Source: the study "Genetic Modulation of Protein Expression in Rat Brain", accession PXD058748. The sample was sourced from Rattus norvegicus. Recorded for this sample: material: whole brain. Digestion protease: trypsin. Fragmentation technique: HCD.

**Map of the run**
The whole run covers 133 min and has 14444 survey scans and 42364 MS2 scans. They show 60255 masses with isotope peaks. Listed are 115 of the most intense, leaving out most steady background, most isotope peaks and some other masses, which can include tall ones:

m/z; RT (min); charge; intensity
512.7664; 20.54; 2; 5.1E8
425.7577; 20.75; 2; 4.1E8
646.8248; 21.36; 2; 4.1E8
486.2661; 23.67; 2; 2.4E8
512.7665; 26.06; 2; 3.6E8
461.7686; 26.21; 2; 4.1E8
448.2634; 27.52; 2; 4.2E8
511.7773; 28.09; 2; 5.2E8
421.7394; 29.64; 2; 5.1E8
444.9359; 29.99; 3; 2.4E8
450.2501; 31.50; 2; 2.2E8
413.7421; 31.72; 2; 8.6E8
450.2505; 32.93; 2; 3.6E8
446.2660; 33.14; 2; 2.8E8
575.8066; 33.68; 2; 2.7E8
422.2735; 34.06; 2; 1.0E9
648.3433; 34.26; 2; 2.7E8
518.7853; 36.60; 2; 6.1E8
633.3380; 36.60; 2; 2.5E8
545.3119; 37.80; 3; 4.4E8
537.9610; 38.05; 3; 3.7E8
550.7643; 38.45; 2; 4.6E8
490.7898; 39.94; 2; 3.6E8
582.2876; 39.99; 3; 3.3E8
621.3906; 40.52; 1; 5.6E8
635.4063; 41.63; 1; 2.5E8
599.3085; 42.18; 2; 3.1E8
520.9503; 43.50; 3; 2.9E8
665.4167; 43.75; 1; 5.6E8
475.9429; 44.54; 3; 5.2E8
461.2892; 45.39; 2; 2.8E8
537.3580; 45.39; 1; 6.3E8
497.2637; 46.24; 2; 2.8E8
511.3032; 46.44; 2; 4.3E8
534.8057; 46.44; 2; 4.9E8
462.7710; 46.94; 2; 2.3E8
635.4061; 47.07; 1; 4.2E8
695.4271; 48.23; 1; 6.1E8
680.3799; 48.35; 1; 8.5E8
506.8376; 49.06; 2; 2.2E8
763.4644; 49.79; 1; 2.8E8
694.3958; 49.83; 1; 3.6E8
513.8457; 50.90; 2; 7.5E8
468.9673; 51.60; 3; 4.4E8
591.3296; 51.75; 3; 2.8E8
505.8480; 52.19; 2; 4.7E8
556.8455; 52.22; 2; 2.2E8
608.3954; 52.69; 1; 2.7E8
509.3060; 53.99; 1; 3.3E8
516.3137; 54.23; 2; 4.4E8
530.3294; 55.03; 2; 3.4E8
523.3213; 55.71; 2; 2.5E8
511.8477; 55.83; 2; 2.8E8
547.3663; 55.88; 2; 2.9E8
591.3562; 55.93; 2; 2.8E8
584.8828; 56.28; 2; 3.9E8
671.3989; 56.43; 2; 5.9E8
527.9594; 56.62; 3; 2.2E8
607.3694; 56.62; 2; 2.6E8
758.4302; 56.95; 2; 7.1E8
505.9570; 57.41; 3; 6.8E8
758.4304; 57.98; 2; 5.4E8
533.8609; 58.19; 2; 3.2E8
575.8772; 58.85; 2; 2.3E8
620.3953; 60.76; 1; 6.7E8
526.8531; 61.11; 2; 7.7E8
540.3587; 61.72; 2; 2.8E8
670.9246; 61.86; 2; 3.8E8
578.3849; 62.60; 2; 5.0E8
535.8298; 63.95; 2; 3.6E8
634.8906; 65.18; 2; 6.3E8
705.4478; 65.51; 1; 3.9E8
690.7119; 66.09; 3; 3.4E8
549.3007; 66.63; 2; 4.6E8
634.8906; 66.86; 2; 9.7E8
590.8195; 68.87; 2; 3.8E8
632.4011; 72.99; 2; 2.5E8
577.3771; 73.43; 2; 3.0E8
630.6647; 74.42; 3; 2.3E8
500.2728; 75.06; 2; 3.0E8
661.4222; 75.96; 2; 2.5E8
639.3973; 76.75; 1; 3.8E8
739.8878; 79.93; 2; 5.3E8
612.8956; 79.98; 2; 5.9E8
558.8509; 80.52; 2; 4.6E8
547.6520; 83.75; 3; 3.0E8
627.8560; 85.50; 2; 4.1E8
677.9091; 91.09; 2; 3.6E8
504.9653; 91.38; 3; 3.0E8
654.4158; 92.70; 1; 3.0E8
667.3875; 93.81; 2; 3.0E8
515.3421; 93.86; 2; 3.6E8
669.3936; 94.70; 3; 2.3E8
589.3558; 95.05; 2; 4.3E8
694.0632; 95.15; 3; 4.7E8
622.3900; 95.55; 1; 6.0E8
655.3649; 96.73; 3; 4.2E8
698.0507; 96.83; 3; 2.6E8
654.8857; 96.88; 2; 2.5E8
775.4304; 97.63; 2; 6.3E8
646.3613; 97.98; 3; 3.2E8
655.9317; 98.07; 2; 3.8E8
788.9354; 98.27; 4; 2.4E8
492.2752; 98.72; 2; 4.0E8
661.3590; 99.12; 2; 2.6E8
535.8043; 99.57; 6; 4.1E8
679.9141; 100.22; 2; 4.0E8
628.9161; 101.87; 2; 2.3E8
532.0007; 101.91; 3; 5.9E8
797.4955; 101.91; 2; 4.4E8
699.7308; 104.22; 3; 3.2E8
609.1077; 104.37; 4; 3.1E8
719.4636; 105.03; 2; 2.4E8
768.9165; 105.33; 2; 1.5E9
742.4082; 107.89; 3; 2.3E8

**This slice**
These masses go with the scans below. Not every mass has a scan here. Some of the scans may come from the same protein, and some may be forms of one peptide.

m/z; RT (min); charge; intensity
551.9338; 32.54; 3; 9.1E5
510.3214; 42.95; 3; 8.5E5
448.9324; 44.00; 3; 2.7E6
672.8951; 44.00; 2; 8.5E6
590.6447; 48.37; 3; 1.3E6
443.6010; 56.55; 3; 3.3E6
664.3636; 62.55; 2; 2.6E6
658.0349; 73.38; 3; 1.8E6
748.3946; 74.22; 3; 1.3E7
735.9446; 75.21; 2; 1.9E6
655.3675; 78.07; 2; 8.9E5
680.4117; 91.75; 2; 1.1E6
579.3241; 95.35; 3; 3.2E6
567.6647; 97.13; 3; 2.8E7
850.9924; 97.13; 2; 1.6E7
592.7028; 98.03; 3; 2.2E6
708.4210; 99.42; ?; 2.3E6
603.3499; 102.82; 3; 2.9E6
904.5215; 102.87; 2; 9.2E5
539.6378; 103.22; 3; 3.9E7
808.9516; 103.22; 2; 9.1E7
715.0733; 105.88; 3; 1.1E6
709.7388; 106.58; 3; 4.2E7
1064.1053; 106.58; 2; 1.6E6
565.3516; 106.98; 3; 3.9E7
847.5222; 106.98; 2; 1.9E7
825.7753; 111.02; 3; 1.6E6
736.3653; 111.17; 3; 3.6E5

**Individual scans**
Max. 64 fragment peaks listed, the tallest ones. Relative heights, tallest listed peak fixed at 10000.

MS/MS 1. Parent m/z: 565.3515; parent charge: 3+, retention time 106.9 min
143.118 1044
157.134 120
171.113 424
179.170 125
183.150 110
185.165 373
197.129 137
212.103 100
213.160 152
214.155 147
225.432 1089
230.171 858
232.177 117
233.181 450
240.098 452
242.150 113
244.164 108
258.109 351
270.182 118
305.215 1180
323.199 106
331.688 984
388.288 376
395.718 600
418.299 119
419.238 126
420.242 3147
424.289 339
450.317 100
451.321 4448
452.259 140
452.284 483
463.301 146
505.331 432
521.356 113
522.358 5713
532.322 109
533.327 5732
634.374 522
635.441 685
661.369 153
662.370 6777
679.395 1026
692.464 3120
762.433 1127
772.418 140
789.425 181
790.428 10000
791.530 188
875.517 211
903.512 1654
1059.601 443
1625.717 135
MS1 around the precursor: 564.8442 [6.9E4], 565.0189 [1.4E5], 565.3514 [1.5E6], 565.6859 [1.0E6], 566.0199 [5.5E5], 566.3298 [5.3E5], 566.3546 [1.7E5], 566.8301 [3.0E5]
Labelled peaks: 143.118 = int GI-CO, 171.113 = int GI, 185.165 = int LV-CO, 213.160 = int LV, 214.155 = int QL-CO, 240.098 = int EQ-H2O, 242.150 = int QL, 258.109 = int EQ, 270.182 = int LVG, 305.215 = cleaved tag, 420.242 = b1+, 451.321 = y1+, 505.331 = a2+, 522.358 = y2+, 533.327 = b2+, 634.374 = a3+, 635.441 = y3+, 662.370 = b3+, 692.464 = y4+, 762.433 = a4+, 772.418 = b4-H2O+, 790.428 = b4+, 791.530 = y5+, 875.517 = a5+, 903.512 = b5+, 1059.601 = b7+
Peptide call: [+304.2071]-DLEQLVGIAK[+304.2071] - 99%
Protein: Sodium/calcium exchanger 2 (Slc8a2, P48768)

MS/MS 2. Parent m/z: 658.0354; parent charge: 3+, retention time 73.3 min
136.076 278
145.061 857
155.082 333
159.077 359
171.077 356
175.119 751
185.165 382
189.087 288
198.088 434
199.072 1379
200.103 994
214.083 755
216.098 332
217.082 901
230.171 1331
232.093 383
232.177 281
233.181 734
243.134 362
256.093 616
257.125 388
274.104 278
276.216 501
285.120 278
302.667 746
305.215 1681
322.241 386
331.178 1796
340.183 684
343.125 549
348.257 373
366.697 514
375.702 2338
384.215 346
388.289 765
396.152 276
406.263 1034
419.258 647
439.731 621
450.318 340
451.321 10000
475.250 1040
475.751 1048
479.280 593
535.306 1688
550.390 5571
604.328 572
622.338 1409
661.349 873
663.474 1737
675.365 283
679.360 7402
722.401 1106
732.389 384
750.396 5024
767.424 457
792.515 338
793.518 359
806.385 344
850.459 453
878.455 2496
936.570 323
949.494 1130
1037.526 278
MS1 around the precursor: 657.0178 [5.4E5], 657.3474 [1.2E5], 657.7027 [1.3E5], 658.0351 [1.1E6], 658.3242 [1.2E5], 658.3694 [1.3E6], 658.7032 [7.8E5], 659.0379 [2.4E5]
Labelled peaks: 145.061 = int SG, 159.077 = int AS, 189.087 = int ES-CO, 198.088 = int SGA-H2O, 199.072 = int ES-H2O, 200.103 = int AQ, 214.083 = int SGS-H2O, 216.098 = int SGA, 217.082 = int ES, 232.093 = int SGS, 243.134 = int EL, 256.093 = int ESG-H2O, 257.125 = int GAQ, 274.104 = int ESG, 305.215 = cleaved tag, 406.263 = b1+, 451.321 = y1+, 535.306 = b2+, 550.390 = y2+, 604.328 = b3-H2O+, 622.338 = b3+, 661.349 = b4-H2O+, 663.474 = y3+, 679.360 = b4+, 722.401 = a5+, 732.389 = b5-H2O+, 750.396 = b5+, 792.515 = y4+, 850.459 = a6+, 878.455 = b6+, 936.570 = y6+, 949.494 = b7+
Peptide call: [+304.2071]-TESGAQASGSELVK[+304.2071] - 99%
Protein: Dedicator of cytokinesis 9 (Dock9, F1LSM8)

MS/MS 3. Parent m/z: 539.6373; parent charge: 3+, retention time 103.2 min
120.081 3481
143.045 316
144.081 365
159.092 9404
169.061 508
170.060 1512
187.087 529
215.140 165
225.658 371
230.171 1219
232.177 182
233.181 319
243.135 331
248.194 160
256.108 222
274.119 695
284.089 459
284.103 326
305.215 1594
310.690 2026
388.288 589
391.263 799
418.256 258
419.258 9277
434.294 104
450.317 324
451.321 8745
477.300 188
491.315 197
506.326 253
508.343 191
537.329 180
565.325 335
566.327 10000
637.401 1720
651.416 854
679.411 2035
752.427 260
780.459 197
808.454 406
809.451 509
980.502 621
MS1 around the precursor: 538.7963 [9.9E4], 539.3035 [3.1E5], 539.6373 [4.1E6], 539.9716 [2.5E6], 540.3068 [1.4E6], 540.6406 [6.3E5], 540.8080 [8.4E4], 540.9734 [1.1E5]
Labelled peaks: 120.081 = immonium F, 159.092 = immonium W, 215.140 = int LE-CO, 243.135 = int LE, 305.215 = cleaved tag, 310.690 = y2-NH3++, 391.263 = a1+, 419.258 = b1+, 434.294 = y1-NH3+, 451.321 = y1+, 566.327 = b2+, 637.401 = y2+, 651.416 = a3+, 679.411 = b3+, 752.427 = y3+, 780.459 = a4+, 808.454 = b4+, 809.451 = y4+, 980.502 = b6+
Peptide call: [+304.2071]-NFLEGDWK[+304.2071] - 99%
Protein: Endophilin-B2 (Sh3glb2, Q5PPJ9)

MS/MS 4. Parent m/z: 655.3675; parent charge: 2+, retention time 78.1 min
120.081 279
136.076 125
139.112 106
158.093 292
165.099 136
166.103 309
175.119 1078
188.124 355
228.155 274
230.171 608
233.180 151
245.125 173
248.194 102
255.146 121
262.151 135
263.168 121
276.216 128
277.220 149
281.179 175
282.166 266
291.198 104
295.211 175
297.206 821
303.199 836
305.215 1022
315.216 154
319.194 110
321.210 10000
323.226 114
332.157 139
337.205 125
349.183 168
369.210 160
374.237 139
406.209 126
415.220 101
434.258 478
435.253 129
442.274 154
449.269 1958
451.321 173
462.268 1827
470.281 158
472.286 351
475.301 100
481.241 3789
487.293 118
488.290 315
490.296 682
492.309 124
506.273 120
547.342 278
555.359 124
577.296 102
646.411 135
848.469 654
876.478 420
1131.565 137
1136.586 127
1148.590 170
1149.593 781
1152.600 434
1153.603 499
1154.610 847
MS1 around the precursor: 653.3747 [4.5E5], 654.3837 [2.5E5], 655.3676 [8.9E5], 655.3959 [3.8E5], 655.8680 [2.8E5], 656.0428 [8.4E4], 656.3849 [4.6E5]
Labelled peaks: 158.093 = y1-NH3+, 175.119 = y1+, 245.125 = y2-NH3+, 262.151 = y2+, 305.215 = cleaved tag, 332.157 = y3-NH3+, 349.183 = y3+, 434.258 = b1+, 462.268 = y4+, 547.342 = b2+, 577.296 = y5+, 646.411 = b3+, 848.469 = b5+, 876.478 = y8+
Peptide call: [+304.2071]-ELVSDISSR - 99%
Protein: AT hook containing transcription factor 1 (Ahctf1, A0A0G2K160)

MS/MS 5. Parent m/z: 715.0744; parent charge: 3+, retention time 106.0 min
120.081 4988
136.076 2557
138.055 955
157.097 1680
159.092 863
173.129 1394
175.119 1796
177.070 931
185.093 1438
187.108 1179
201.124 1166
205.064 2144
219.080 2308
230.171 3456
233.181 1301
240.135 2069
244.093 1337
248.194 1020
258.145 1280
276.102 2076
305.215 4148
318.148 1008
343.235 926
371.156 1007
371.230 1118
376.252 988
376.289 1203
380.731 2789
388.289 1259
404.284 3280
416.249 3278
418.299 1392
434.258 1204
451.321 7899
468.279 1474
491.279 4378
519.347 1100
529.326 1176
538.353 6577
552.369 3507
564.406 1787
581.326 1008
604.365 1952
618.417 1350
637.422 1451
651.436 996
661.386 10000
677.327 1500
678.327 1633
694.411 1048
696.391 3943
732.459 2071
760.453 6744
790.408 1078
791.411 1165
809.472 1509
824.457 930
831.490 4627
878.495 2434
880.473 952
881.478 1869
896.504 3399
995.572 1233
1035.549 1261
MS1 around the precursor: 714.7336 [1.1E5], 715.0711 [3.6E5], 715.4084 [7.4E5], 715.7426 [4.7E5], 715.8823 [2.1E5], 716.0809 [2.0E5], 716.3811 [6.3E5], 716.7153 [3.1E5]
Labelled peaks: 276.102 = int AM[+15.9949]G, 305.215 = cleaved tag, 318.148 = int VAM[+15.9949], 376.252 = b1+, 451.321 = y1+, 491.279 = b2+, 538.353 = y2+, 604.365 = b3+, 637.422 = y3+, 661.386 = b4+, 732.459 = a5+, 760.453 = b5+, 831.490 = b6+, 878.495 = y6-H2O+, 896.504 = y6+, 995.572 = y7+, 1035.549 = b8+
Peptide call: [+304.2071]-ADIGVAM[+15.9949]GIVGSDVSK[+304.2071] - 98%
Protein: Sodium/potassium-transporting ATPase subunit alpha-1 (Atp1a1, P06685)

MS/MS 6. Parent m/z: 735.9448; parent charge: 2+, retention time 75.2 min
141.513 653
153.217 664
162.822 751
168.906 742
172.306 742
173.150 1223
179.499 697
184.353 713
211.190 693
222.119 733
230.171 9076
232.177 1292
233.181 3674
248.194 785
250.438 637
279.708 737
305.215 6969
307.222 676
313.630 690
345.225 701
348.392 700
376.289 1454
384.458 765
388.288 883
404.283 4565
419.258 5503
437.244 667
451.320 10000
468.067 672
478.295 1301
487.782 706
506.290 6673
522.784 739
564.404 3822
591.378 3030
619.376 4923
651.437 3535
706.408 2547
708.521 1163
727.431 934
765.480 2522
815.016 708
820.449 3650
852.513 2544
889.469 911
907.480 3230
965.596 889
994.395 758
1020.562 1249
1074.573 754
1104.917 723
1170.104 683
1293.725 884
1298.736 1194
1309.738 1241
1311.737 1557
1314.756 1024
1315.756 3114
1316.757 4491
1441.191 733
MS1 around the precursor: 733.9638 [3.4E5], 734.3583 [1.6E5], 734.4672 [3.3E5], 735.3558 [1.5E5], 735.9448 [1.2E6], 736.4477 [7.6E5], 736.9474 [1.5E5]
Labelled peaks: 305.215 = cleaved tag, 419.258 = b1+, 451.320 = y1+, 478.295 = a2+, 506.290 = b2+, 564.404 = y2+, 591.378 = a3+, 619.376 = b3+, 651.437 = y3+, 706.408 = b4+, 727.431 = precursor-NH3++, 765.480 = y4+, 820.449 = b5+, 852.513 = y5+, 889.469 = b6-H2O+, 907.480 = b6+, 965.596 = y6+, 1020.562 = b7+
Peptide call: [+304.2071]-NSLSNSLK[+304.2071] - 99%
Protein: Squalene synthase (Fdft1, Q02769)

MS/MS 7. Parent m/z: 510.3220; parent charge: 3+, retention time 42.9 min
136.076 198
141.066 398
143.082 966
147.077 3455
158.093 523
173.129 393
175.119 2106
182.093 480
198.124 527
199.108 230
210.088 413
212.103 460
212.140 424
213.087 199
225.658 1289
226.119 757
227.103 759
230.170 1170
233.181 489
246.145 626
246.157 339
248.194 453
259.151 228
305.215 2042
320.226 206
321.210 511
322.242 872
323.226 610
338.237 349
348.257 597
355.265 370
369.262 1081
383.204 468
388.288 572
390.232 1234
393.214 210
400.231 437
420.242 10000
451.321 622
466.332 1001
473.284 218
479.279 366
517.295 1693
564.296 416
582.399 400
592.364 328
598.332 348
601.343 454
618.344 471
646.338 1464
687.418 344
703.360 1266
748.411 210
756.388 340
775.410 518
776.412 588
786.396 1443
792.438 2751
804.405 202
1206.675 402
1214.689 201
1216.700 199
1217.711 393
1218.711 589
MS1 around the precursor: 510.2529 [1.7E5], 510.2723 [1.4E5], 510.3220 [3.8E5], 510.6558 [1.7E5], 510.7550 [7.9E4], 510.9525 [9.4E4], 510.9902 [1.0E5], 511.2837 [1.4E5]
Labelled peaks: 158.093 = y1-NH3+, 175.119 = y1+, 305.215 = cleaved tag, 369.262 = b1++, 383.204 = y3-NH3+, 400.231 = y3+, 598.332 = y5+, 775.410 = y7-NH3+, 792.438 = y7+
Peptide call: [+304.2071]-K[+304.2071]PPPTPQR - 95%
Protein: Ras association (RalGDS/AF-6) and pleckstrin homology domains 1 (Raph1, A0A8I6A272)

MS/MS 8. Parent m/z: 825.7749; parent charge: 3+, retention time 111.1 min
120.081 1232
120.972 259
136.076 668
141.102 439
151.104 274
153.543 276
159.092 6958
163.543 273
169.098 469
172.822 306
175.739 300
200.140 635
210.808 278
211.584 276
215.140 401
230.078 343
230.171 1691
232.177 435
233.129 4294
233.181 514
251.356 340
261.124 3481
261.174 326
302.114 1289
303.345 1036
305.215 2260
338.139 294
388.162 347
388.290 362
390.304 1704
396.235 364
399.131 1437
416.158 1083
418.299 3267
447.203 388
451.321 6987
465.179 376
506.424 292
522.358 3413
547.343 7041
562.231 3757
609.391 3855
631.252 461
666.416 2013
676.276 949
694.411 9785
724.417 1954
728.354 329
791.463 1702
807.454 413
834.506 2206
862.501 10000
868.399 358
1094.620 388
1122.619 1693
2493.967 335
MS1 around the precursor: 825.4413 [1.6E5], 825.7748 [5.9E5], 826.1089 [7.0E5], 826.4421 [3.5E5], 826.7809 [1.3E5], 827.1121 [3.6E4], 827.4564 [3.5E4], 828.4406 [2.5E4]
Labelled peaks: 120.081 = immonium F, 136.076 = immonium Y, 141.102 = int PA-CO, 159.092 = immonium W, 169.098 = int PA, 215.140 = int IT, 230.078 = int DN, 233.129 = int PY-CO, 261.124 = int PY, 302.114 = int WD, 305.215 = cleaved tag, 390.304 = a1+, 416.158 = int WDN, 418.299 = b1+, 447.203 = int PYW, 451.321 = y1+, 465.179 = int YWD, 522.358 = y2+, 547.343 = b2+, 562.231 = int PYWD, 609.391 = y3+, 666.416 = a3+, 676.276 = int PYWDN, 694.411 = b3+, 724.417 = y4+, 791.463 = b4+, 807.454 = y5-H2O+, 834.506 = a5+, 862.501 = b5+, 1094.620 = a7+, 1122.619 = b7+
Peptide call: [+304.2071]-LEFPAPYWDNITDSAK[+304.2071] - 99%
Protein: Serine/threonine-protein kinase DCLK2 (Dclk2, Q5MPA9)

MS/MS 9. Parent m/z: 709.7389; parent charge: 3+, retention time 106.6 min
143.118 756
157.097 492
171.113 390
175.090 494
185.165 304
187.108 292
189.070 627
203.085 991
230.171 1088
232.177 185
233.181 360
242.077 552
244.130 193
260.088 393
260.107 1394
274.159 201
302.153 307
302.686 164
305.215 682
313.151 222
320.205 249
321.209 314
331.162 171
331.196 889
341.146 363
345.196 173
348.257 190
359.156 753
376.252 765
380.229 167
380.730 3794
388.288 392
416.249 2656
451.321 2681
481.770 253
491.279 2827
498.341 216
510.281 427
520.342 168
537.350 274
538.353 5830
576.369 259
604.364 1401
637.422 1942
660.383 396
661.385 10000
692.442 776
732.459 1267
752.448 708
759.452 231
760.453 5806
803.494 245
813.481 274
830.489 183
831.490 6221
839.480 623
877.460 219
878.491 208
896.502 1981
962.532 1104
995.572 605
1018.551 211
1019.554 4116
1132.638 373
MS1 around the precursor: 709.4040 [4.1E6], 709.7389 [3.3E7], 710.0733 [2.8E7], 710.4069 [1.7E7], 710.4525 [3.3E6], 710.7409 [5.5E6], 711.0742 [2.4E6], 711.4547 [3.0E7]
Compared with scan 5, the neutral mass is about 16.01 Da lighter. The peaks in common include scan 5's b4+, b5+, b6+, y1+, y2+, y3+, y6+ and y7+. Moved by the same mass: scan 5's b8+ to 1019.554.
Labelled peaks: 143.118 = int IG-CO, 157.097 = int GV, 171.113 = int IG, 175.090 = int AM-CO, 187.108 = int VS, 189.070 = int MG, 203.085 = int AM, 242.077 = int GSD-H2O, 244.130 = int VGS, 260.088 = int GSD, 260.107 = int AMG, 302.153 = int VAM, 305.215 = cleaved tag, 348.257 = a1+, 359.156 = int VGSD, 376.252 = b1+, 451.321 = y1+, 491.279 = b2+, 520.342 = y2-H2O+, 538.353 = y2+, 576.369 = a3+, 604.364 = b3+, 637.422 = y3+, 661.385 = b4+, 732.459 = a5+, 752.448 = y4+, 760.453 = b5+, 803.494 = a6+, 813.481 = b6-H2O+, 831.490 = b6+, 839.480 = y5+, 878.491 = y6-H2O+, 896.502 = y6+, 962.532 = b7+, 995.572 = y7+, 1019.554 = b8+, 1132.638 = b9+
Peptide call: [+304.2071]-ADIGVAMGIVGSDVSK[+304.2071] - 99%
Protein: Sodium/potassium-transporting ATPase subunit alpha-1 (Atp1a1, P06685)

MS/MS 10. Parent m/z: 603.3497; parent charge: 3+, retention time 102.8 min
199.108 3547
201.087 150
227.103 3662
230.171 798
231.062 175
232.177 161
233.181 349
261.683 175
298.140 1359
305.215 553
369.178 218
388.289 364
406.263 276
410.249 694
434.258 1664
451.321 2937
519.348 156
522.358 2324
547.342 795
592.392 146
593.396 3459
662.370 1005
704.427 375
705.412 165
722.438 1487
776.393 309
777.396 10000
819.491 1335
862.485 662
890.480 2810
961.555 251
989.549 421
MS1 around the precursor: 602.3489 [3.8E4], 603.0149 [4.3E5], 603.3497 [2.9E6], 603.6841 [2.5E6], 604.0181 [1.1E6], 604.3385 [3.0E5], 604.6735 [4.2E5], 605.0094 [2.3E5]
Labelled peaks: 199.108 = int PE-CO, 201.087 = int EA, 227.103 = int PE, 231.062 = int DD, 261.683 = y2++, 298.140 = int PEA, 305.215 = cleaved tag, 369.178 = int PEAA, 406.263 = a1+, 410.249 = y5++, 434.258 = b1+, 451.321 = y1+, 519.348 = a2+, 522.358 = y2+, 547.342 = b2+, 593.396 = y3+, 662.370 = b3+, 704.427 = y4-H2O+, 705.412 = y4-NH3+, 722.438 = y4+, 777.396 = b4+, 819.491 = y5+, 862.485 = a5+, 890.480 = b5+, 961.555 = a6+, 989.549 = b6+
Peptide call: [+304.2071]-ELDDLVPEAAK[+304.2071] - 99%
Protein: SWI/SNF related, matrix associated, actin dependent regulator of chromatin, subfamily c, member 2 (Smarcc2, D4A510)

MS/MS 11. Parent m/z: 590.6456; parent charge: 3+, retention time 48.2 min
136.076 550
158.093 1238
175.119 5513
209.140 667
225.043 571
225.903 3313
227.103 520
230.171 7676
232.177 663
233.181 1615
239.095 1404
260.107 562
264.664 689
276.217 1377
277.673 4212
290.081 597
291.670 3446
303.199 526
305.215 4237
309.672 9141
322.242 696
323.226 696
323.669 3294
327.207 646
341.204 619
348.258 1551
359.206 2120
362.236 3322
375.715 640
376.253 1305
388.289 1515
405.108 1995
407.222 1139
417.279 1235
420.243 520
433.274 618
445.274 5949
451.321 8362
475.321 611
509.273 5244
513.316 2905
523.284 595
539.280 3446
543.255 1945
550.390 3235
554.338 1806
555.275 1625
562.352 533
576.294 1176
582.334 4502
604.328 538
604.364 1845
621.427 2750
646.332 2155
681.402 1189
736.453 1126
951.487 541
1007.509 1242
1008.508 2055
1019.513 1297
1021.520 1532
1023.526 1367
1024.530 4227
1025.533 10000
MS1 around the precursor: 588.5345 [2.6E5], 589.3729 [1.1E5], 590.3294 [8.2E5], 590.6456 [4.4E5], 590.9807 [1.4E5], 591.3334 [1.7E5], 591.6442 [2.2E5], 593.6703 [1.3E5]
Labelled peaks: 305.215 = cleaved tag, 323.669 = b3++, 362.236 = b1+, 405.108 = int C[+57.0215]ED, 445.274 = b2-CH4SO+, 451.321 = y1+, 509.273 = b2+, 550.390 = y2+, 582.334 = b3-CH4SO+, 621.427 = y3+, 646.332 = b3+, 681.402 = b4-CH4SO+, 736.453 = y4+, 1007.509 = y6-H2O+, 1008.508 = y6-NH3+, 1025.533 = y6+
Peptide call: [+304.2071]-GM[+15.9949]HVC[+57.0215]EDAVK[+304.2071] - 99%
Protein: Numb-like protein (Numbl, A1L1I3)

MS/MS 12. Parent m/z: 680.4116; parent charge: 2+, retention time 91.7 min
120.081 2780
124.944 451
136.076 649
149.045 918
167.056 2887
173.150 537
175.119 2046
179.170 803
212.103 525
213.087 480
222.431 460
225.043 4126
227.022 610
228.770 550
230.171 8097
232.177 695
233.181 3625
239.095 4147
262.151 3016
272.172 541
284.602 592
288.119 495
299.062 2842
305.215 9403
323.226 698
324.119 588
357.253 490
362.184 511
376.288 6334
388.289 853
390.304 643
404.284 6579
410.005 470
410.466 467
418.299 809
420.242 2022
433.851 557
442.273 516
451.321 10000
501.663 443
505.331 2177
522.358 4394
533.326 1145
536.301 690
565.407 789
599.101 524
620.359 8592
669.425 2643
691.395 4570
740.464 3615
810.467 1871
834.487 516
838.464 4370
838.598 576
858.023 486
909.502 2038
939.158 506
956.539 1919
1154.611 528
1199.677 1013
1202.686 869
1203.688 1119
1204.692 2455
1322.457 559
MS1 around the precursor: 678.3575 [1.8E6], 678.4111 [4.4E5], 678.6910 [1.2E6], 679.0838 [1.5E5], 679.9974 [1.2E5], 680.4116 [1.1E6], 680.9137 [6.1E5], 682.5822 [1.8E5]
Labelled peaks: 120.081 = immonium F, 288.119 = int TDA, 305.215 = cleaved tag, 376.288 = a1+, 404.284 = b1+, 451.321 = y1+, 505.331 = b2+, 522.358 = y2+, 620.359 = b3+, 669.425 = y3+, 691.395 = b4+, 740.464 = y4+, 810.467 = a5+, 838.464 = b5+, 909.502 = b6+, 956.539 = y6+
Peptide call: [+304.2071]-VTDAFAK[+304.2071] - 80%
Protein: Aftiphilin (Aftph, A0A8I5ZX25), if the peptide is right

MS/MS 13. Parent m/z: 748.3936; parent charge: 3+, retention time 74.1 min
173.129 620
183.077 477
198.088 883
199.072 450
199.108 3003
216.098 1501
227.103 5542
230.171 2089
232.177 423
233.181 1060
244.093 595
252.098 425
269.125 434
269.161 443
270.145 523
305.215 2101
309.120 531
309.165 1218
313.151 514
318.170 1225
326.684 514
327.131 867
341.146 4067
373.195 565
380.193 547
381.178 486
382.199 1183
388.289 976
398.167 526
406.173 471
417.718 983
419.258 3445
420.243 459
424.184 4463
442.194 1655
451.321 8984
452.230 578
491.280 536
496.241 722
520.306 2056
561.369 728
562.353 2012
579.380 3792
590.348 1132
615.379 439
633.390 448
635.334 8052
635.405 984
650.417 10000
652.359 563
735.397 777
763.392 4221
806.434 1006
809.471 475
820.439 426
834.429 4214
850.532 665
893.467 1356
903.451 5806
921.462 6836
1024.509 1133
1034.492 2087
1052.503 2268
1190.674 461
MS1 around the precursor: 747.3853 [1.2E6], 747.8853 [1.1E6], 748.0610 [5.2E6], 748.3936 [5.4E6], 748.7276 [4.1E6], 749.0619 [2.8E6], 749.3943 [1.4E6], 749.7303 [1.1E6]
Labelled peaks: 198.088 = int NT-H2O, 199.108 = int PE-CO, 216.098 = int NT, 227.103 = int PE, 244.093 = int DQ, 305.215 = cleaved tag, 341.146 = int PEN, 419.258 = b1+, 442.194 = int PENT, 451.321 = y1+, 520.306 = b2+, 561.369 = y2-H2O+, 562.353 = y2-NH3+, 579.380 = y2+, 633.390 = y3-NH3+, 635.334 = b3+, 650.417 = y3+, 652.359 = y9-H2O++, 735.397 = a4+, 763.392 = b4+, 806.434 = a5+, 834.429 = b5+, 850.532 = y5+, 893.467 = a6+, 903.451 = b6-H2O+, 921.462 = b6+, 1024.509 = a7+, 1034.492 = b7-H2O+, 1052.503 = b7+, 1190.674 = y8+
Peptide call: [+304.2071]-NTDQASMPENTVAQK[+304.2071] at M+1 - 90%
Protein: Myosin-10 (Myh10, Q9JLT0)

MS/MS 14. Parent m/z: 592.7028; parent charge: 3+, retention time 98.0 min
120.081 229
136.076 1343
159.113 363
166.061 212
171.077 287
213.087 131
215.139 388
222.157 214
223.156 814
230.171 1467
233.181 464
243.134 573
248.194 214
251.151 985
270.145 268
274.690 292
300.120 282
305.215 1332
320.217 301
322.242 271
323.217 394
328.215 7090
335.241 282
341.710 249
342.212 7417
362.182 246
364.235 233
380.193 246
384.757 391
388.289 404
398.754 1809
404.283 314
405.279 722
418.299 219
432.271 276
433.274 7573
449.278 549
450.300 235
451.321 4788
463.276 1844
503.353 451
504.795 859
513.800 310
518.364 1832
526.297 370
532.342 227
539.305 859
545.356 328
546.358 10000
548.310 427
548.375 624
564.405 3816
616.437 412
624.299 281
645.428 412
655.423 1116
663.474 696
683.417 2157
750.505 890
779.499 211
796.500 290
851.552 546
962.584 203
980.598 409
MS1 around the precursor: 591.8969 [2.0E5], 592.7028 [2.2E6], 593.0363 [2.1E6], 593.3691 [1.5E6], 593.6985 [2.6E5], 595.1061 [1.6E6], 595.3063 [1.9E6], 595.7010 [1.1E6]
Labelled peaks: 215.139 = int LE-CO, 223.156 = int LH-CO, 243.134 = int LE, 251.151 = int LH, 305.215 = cleaved tag, 342.212 = b3++, 362.182 = int HLE-H2O, 364.235 = int LHL, 380.193 = int HLE, 398.754 = b4++, 405.279 = a1+, 433.274 = b1+, 451.321 = y1+, 463.276 = b5++, 504.795 = b6-H2O++, 513.800 = b6++, 518.364 = a2+, 546.358 = b2+, 548.310 = b7-H2O++, 564.405 = y2+, 655.423 = a3+, 663.474 = y3+, 683.417 = b3+, 750.505 = y4+, 796.500 = b4+, 851.552 = y5+, 962.584 = y6-H2O+, 980.598 = y6+
Peptide call: [+304.2071]-QLHLETSVLK[+304.2071] - 99%
Protein: A-kinase anchor protein SPHKAP (Sphkap, P0C6C0)

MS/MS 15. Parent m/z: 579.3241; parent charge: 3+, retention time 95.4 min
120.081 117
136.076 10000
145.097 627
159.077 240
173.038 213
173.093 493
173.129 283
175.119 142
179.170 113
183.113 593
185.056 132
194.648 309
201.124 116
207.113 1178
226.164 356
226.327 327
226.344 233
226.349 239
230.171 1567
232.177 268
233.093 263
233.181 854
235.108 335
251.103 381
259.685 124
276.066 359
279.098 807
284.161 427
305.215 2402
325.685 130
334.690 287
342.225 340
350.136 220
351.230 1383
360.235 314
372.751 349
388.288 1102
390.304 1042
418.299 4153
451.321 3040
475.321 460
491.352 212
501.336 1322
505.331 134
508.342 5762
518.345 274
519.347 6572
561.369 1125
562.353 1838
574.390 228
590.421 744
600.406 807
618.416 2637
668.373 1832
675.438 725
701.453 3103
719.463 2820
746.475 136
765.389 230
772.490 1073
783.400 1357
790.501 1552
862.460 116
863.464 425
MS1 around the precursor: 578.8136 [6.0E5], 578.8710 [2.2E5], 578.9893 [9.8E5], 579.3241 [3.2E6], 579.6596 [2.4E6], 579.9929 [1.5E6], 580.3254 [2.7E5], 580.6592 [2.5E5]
Labelled peaks: 136.076 = immonium Y, 145.097 = int TA-CO, 173.093 = int TA, 173.129 = int TV-CO, 183.113 = int TV-H2O, 201.124 = int TV, 207.113 = int AY-CO, 226.164 = y1++, 235.108 = int AY, 251.103 = int YD-CO, 276.066 = int DC[+57.0215], 279.098 = int YD, 305.215 = cleaved tag, 334.690 = y3++, 350.136 = int AYD, 390.304 = a1+, 418.299 = b1+, 451.321 = y1+, 491.352 = a2+, 501.336 = b2-H2O+, 508.342 = y2+, 519.347 = b2+, 590.421 = a3+, 600.406 = b3-H2O+, 618.416 = b3+, 668.373 = y3+, 701.453 = b4-H2O+, 719.463 = b4+, 765.389 = y4-H2O+, 772.490 = b5-H2O+, 783.400 = y4+, 790.501 = b5+
Peptide call: [+304.2071]-LTVTAYDC[+57.0215]GK[+304.2071] - 99%
Protein: Calsyntenin-1 (Clstn1, Q6Q0N0)

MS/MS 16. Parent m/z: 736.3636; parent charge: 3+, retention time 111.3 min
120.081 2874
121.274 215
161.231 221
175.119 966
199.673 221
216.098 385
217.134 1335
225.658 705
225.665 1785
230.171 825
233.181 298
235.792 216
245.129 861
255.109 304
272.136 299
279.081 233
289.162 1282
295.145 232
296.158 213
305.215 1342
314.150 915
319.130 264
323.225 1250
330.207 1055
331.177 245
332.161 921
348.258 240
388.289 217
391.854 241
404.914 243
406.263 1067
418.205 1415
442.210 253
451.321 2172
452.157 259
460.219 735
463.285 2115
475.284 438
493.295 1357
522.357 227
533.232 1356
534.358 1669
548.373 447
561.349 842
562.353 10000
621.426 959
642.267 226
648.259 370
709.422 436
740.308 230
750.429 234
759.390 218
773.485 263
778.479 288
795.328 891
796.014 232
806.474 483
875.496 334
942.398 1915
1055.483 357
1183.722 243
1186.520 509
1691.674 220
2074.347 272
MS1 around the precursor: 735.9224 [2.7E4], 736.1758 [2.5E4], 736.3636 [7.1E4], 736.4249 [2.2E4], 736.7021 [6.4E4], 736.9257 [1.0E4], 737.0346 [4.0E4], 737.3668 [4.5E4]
Labelled peaks: 120.081 = immonium F, 175.119 = y1+, 216.098 = int SQ, 217.134 = int PF-CO, 245.129 = int PF, 272.136 = y2-NH3+, 289.162 = y2+, 295.145 = int FF, 305.215 = cleaved tag, 314.150 = int PFS-H2O, 332.161 = int PFS, 406.263 = b1+, 418.205 = y3+, 460.219 = int PFSQ, 463.285 = b2+, 533.232 = y4+, 534.358 = a3+, 562.353 = b3+, 648.259 = y5+, 778.479 = a5+, 795.328 = y6+, 806.474 = b5+, 875.496 = b6-H2O+, 942.398 = y7+, 1055.483 = y8+, 1186.520 = y9+
Peptide call: [+304.2071]-TGVPFSQMIFFDDENR - 99%
Protein: Magnesium-dependent phosphatase 1 (Mdp1, D4A4U3)

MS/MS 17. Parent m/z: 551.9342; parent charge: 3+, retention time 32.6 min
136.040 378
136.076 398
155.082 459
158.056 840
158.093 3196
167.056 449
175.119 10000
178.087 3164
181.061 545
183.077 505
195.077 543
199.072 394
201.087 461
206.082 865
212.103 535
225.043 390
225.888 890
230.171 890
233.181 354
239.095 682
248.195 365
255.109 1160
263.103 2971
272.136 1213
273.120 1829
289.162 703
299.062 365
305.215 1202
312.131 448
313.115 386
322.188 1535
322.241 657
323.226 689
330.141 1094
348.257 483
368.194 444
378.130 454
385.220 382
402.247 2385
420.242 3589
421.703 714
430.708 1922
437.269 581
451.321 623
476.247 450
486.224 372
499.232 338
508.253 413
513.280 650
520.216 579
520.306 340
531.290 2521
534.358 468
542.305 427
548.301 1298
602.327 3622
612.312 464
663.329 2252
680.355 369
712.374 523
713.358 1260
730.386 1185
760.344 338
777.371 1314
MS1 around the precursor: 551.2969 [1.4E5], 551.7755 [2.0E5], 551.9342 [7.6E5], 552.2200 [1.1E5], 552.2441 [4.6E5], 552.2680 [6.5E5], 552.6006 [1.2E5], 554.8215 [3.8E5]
Labelled peaks: 158.093 = y1-NH3+, 175.119 = y1+, 183.077 = int AE-H2O, 201.087 = int AE, 272.136 = y2-NH3+, 289.162 = y2+, 305.215 = cleaved tag, 385.220 = y3-NH3+, 402.247 = y3+, 420.242 = b1+, 513.280 = y4-H2O+, 520.306 = a2+, 531.290 = y4+, 548.301 = b2+, 602.327 = y5+, 663.329 = b3+, 712.374 = y6-H2O+, 713.358 = y6-NH3+, 730.386 = y6+, 760.344 = b4-NH3+, 777.371 = b4+
Peptide call: [+304.2071]-DQDNM[+15.9949]QAELNR - 99%
Protein: Kinesin-1 heavy chain (Kif5b, Q2PQA9)

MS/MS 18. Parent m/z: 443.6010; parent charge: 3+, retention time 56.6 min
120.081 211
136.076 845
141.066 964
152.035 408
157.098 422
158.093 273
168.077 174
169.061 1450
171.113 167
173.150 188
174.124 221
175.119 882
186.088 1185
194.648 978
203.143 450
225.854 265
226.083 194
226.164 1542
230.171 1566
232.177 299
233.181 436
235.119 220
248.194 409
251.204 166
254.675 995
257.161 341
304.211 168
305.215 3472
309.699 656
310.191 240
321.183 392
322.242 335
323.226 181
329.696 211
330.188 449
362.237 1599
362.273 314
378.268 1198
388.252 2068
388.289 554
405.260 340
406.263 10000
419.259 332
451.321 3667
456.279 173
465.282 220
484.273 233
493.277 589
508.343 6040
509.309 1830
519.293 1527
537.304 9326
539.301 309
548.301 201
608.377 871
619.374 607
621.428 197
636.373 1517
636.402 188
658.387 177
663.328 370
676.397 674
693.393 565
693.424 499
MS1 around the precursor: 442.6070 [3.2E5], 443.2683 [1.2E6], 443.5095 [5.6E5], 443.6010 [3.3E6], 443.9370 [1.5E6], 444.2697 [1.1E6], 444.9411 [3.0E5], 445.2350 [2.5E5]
Labelled peaks: 157.098 = int VG, 158.093 = int GQ-CO, 186.088 = int GQ, 226.164 = y1++, 254.675 = y2++, 305.215 = cleaved tag, 310.191 = y3-NH3++, 378.268 = a1+, 406.263 = b1+, 451.321 = y1+, 508.343 = y2+, 509.309 = a2+, 519.293 = b2-H2O+, 537.304 = b2+, 608.377 = a3+, 619.374 = y3-NH3+, 636.373 = b3+, 636.402 = y3+, 676.397 = y4-NH3+, 693.393 = b4+, 693.424 = y4+
Peptide call: [+304.2071]-TMVGQGK[+304.2071] - 95%
Protein: Delta-1-pyrroline-5-carboxylate dehydrogenase, mitochondrial (Aldh4a1, P0C2X9)

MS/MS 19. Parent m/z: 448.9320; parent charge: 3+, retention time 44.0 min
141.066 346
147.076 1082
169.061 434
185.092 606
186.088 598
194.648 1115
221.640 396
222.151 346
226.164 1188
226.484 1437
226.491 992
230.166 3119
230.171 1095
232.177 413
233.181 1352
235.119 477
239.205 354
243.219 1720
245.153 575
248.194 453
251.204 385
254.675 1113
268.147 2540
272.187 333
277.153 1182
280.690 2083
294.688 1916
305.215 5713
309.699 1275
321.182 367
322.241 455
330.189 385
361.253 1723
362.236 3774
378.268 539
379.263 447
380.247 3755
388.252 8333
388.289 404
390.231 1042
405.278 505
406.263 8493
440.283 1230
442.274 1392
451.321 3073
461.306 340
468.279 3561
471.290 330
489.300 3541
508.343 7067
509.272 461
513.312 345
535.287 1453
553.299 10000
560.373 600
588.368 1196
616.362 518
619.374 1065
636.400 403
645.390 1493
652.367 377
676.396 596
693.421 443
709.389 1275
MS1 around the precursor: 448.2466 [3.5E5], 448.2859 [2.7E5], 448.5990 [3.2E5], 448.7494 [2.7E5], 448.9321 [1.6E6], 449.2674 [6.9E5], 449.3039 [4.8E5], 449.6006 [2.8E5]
Against scan 18, the neutral mass is about 15.99 Da heavier. The peaks in common include scan 18's b1+, y1+, y1++, y2+, y2++, y3+ and y4+. Shifted by that mass: that scan's b2+ to 553.299, b3+ to 652.367, b4+ to 709.389.
Labelled peaks: 226.164 = y1++, 254.675 = y2++, 305.215 = cleaved tag, 378.268 = a1+, 406.263 = b1+, 451.321 = y1+, 489.300 = b2-CH4SO+, 508.343 = y2+, 535.287 = b2-H2O+, 553.299 = b2+, 588.368 = b3-CH4SO+, 619.374 = y3-NH3+, 636.400 = y3+, 645.390 = b4-CH4SO+, 652.367 = b3+, 676.396 = y4-NH3+, 693.421 = y4+, 709.389 = b4+
Peptide call: [+304.2071]-TM[+15.9949]VGQGK[+304.2071] - 99%
Protein: Delta-1-pyrroline-5-carboxylate dehydrogenase, mitochondrial (Aldh4a1, P0C2X9)

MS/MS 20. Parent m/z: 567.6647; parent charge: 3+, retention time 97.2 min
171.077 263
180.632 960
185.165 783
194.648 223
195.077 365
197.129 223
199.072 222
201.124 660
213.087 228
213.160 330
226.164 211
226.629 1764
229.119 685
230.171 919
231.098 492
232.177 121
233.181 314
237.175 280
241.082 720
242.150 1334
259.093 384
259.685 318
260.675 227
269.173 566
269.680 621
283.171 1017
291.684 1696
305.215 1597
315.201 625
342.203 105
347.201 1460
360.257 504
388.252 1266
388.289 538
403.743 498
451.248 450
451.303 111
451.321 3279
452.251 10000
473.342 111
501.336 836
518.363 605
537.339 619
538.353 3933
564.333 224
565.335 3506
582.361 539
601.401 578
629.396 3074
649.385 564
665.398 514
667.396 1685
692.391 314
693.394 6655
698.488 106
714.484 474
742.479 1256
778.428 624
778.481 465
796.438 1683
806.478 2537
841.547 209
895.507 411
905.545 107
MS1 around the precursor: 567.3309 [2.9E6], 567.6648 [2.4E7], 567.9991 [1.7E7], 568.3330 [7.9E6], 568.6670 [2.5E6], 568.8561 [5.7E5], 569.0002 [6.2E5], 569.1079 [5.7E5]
Labelled peaks: 185.165 = int LV-CO, 201.124 = int VE-CO, 213.160 = int LV, 226.164 = y1++, 229.119 = int VE, 231.098 = int EE-CO, 241.082 = int EE-H2O, 242.150 = int LQ, 259.093 = int EE, 260.675 = y2-H2O++, 269.680 = y2++, 305.215 = cleaved tag, 342.203 = int LVE, 451.321 = y1+, 452.251 = b1+, 501.336 = b2-CH4SO+, 537.339 = a2+, 538.353 = y2+, 565.335 = b2+, 629.396 = b3-CH4SO+, 649.385 = y3-H2O+, 665.398 = a3+, 667.396 = y3+, 693.394 = b3+, 742.479 = b4-CH4SO+, 778.428 = y4-H2O+, 778.481 = a4+, 796.438 = y4+, 806.478 = b4+, 841.547 = b5-CH4SO+, 895.507 = y5+, 905.545 = b5+
Peptide call: [+304.2071]-M[+15.9949]LQLVEESK[+304.2071] - 99%
Protein: Synaptosomal-associated protein 25 (Snap25, P60881)

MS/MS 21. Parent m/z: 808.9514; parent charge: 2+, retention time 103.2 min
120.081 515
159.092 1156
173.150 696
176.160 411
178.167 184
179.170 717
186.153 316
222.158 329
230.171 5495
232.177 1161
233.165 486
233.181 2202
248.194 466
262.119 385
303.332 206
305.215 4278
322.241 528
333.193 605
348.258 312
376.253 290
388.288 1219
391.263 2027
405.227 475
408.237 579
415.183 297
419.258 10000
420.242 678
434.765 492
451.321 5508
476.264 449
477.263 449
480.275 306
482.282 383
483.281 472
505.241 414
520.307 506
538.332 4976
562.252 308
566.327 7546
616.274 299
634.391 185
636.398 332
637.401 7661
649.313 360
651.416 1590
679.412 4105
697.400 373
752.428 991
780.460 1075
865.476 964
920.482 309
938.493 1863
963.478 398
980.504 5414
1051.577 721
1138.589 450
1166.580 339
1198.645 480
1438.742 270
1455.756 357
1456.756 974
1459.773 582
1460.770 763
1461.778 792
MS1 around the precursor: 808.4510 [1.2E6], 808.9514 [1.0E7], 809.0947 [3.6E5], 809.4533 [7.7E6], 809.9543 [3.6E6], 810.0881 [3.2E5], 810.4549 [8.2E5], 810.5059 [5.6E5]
The same neutral mass as scan 3, at another charge and at about the same time. Recurring here: scan 3's b1+, b2+, b3+, b6+, y1+, y2+ and y3+.
Labelled peaks: 120.081 = immonium F, 159.092 = immonium W, 305.215 = cleaved tag, 391.263 = a1+, 405.227 = y4++, 415.183 = int LEGD, 419.258 = b1+, 451.321 = y1+, 538.332 = a2+, 566.327 = b2+, 637.401 = y2+, 651.416 = a3+, 679.412 = b3+, 752.428 = y3+, 865.476 = b5+, 920.482 = y5-H2O+, 938.493 = y5+, 963.478 = b6-NH3+, 980.504 = b6+, 1051.577 = y6+, 1138.589 = a7+, 1166.580 = b7+, 1198.645 = y7+
Peptide call: [+304.2071]-NFLEGDWK[+304.2071] - 99%
Protein: Endophilin-B2 (Sh3glb2, Q5PPJ9)

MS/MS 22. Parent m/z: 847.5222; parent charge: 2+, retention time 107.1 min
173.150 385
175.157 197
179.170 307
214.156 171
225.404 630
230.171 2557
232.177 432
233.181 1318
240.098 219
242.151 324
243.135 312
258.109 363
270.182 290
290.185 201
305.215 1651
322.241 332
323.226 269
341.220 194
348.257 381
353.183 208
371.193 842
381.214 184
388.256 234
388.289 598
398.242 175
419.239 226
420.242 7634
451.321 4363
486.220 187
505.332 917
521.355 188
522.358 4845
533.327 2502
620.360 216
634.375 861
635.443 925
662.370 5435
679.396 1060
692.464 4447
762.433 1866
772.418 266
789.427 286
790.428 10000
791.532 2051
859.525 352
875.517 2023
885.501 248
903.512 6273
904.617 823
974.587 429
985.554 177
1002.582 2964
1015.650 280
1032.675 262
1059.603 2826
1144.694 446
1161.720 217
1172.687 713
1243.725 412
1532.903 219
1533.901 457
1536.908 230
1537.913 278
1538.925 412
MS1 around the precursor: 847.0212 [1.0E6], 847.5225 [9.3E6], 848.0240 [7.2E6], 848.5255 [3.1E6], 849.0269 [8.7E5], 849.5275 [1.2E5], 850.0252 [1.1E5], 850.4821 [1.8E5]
The same neutral mass as scan 1, at another charge and at about the same time. Recurring here: that scan's b4+, b5+, b7+, y1+, y2+, y3+, y4+ and y5+.
Labelled peaks: 214.156 = int QL-CO, 240.098 = int EQ-H2O, 242.151 = int QL, 243.135 = int LE, 258.109 = int EQ, 270.182 = int LVG, 305.215 = cleaved tag, 341.220 = int QLV, 353.183 = int LEQ-H2O, 371.193 = int LEQ, 398.242 = int QLVG, 420.242 = b1+, 451.321 = y1+, 505.332 = a2+, 522.358 = y2+, 533.327 = b2+, 634.375 = a3+, 635.443 = y3+, 662.370 = b3+, 692.464 = y4+, 762.433 = a4+, 772.418 = b4-H2O+, 790.428 = b4+, 791.532 = y5+, 875.517 = a5+, 885.501 = b5-H2O+, 903.512 = b5+, 904.617 = y6+, 974.587 = a6+, 985.554 = b6-NH3+, 1002.582 = b6+, 1015.650 = y7-NH3+, 1032.675 = y7+, 1059.603 = b7+, 1144.694 = y8-NH3+, 1161.720 = y8+, 1172.687 = b8+, 1243.725 = b9+
Peptide call: [+304.2071]-DLEQLVGIAK[+304.2071] - 99%
Protein: Sodium/calcium exchanger 2 (Slc8a2, P48768)

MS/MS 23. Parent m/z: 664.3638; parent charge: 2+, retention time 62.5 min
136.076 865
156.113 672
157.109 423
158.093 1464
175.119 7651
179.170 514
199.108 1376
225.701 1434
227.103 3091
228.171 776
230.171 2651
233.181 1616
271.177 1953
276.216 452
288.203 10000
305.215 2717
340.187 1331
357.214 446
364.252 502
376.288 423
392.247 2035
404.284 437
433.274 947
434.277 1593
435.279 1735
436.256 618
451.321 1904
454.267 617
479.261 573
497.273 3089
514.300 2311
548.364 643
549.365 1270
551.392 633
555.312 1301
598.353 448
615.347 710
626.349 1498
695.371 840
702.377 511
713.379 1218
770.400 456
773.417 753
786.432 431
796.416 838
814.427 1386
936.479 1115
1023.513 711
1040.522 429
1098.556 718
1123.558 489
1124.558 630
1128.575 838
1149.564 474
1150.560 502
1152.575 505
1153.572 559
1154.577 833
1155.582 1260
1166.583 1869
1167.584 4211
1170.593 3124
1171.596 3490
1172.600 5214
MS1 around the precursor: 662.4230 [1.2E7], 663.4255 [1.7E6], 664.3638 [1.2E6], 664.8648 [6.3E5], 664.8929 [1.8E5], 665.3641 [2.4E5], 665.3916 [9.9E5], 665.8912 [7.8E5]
Labelled peaks: 136.076 = immonium Y, 157.109 = y1-H2O+, 158.093 = y1-NH3+, 175.119 = y1+, 199.108 = int TP, 227.103 = int PE, 271.177 = y2-NH3+, 288.203 = y2+, 305.215 = cleaved tag, 340.187 = int PEL, 364.252 = a1+, 392.247 = b1+, 497.273 = y4-NH3+, 514.300 = y4+, 555.312 = b2+, 598.353 = a3+, 615.347 = y5+, 626.349 = b3+, 695.371 = b4-H2O+, 702.377 = y6+, 713.379 = b4+, 773.417 = y7+, 786.432 = a5+, 796.416 = b5-H2O+, 814.427 = b5+, 936.479 = y8+, 1040.522 = b7+
Peptide call: [+304.2071]-SYASTPELR - 99%
Protein: Dedicator of cytokinesis 9 (Dock9, F1LSM8)

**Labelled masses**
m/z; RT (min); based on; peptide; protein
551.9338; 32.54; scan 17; [+304.2071]-DQDNM[+15.9949]QAELNR; Kif5b
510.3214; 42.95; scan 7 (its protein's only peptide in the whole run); [+304.2071]-K[+304.2071]PPPTPQR; Raph1 (rests on one peptide)
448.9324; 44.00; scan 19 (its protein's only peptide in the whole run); [+304.2071]-TM[+15.9949]VGQGK[+304.2071]; Aldh4a1 (rests on one peptide)
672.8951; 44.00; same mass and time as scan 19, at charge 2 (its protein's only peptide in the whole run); [+304.2071]-TM[+15.9949]VGQGK[+304.2071]; Aldh4a1 (rests on one peptide)
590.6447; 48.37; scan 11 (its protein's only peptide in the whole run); [+304.2071]-GM[+15.9949]HVC[+57.0215]EDAVK[+304.2071]; Numbl (rests on one peptide)
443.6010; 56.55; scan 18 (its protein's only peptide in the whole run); [+304.2071]-TMVGQGK[+304.2071]; Aldh4a1 (rests on one peptide)
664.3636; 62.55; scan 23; [+304.2071]-SYASTPELR; Dock9
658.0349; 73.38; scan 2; [+304.2071]-TESGAQASGSELVK[+304.2071]; Dock9
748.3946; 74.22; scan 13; [+304.2071]-NTDQASMPENTVAQK[+304.2071] at M+1; Myh10
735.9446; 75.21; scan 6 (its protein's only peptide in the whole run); [+304.2071]-NSLSNSLK[+304.2071]; Fdft1 (rests on one peptide)
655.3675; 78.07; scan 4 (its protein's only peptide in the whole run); [+304.2071]-ELVSDISSR; Ahctf1 (rests on one peptide)
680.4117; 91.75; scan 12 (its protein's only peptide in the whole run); [+304.2071]-VTDAFAK[+304.2071] (uncertain); Aftph, if the peptide is right (rests on one peptide)
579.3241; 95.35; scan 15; [+304.2071]-LTVTAYDC[+57.0215]GK[+304.2071]; Clstn1
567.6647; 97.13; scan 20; [+304.2071]-M[+15.9949]LQLVEESK[+304.2071]; Snap25
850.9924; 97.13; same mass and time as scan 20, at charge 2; [+304.2071]-M[+15.9949]LQLVEESK[+304.2071]; Snap25
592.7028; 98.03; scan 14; [+304.2071]-QLHLETSVLK[+304.2071]; Sphkap
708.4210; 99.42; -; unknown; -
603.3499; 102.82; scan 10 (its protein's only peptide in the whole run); [+304.2071]-ELDDLVPEAAK[+304.2071]; Smarcc2 (rests on one peptide)
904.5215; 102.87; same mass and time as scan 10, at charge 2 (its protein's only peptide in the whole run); [+304.2071]-ELDDLVPEAAK[+304.2071]; Smarcc2 (rests on one peptide)
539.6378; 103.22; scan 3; [+304.2071]-NFLEGDWK[+304.2071]; Sh3glb2
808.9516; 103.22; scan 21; [+304.2071]-NFLEGDWK[+304.2071]; Sh3glb2
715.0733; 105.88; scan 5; [+304.2071]-ADIGVAM[+15.9949]GIVGSDVSK[+304.2071]; Atp1a1
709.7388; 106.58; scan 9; [+304.2071]-ADIGVAMGIVGSDVSK[+304.2071]; Atp1a1
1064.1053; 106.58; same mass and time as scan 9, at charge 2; [+304.2071]-ADIGVAMGIVGSDVSK[+304.2071]; Atp1a1
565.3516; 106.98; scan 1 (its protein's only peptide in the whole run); [+304.2071]-DLEQLVGIAK[+304.2071]; Slc8a2 (rests on one peptide)
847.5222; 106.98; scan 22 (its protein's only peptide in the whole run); [+304.2071]-DLEQLVGIAK[+304.2071]; Slc8a2 (rests on one peptide)
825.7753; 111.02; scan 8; [+304.2071]-LEFPAPYWDNITDSAK[+304.2071]; Dclk2
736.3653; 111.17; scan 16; [+304.2071]-TGVPFSQMIFFDDENR; Mdp1

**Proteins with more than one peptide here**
- Scans 2 and 23: 2 peptides of Dedicator of cytokinesis 9 (Dock9, F1LSM8). These scans cover residues 835-848 and 1626-1634 of its 2116 residues.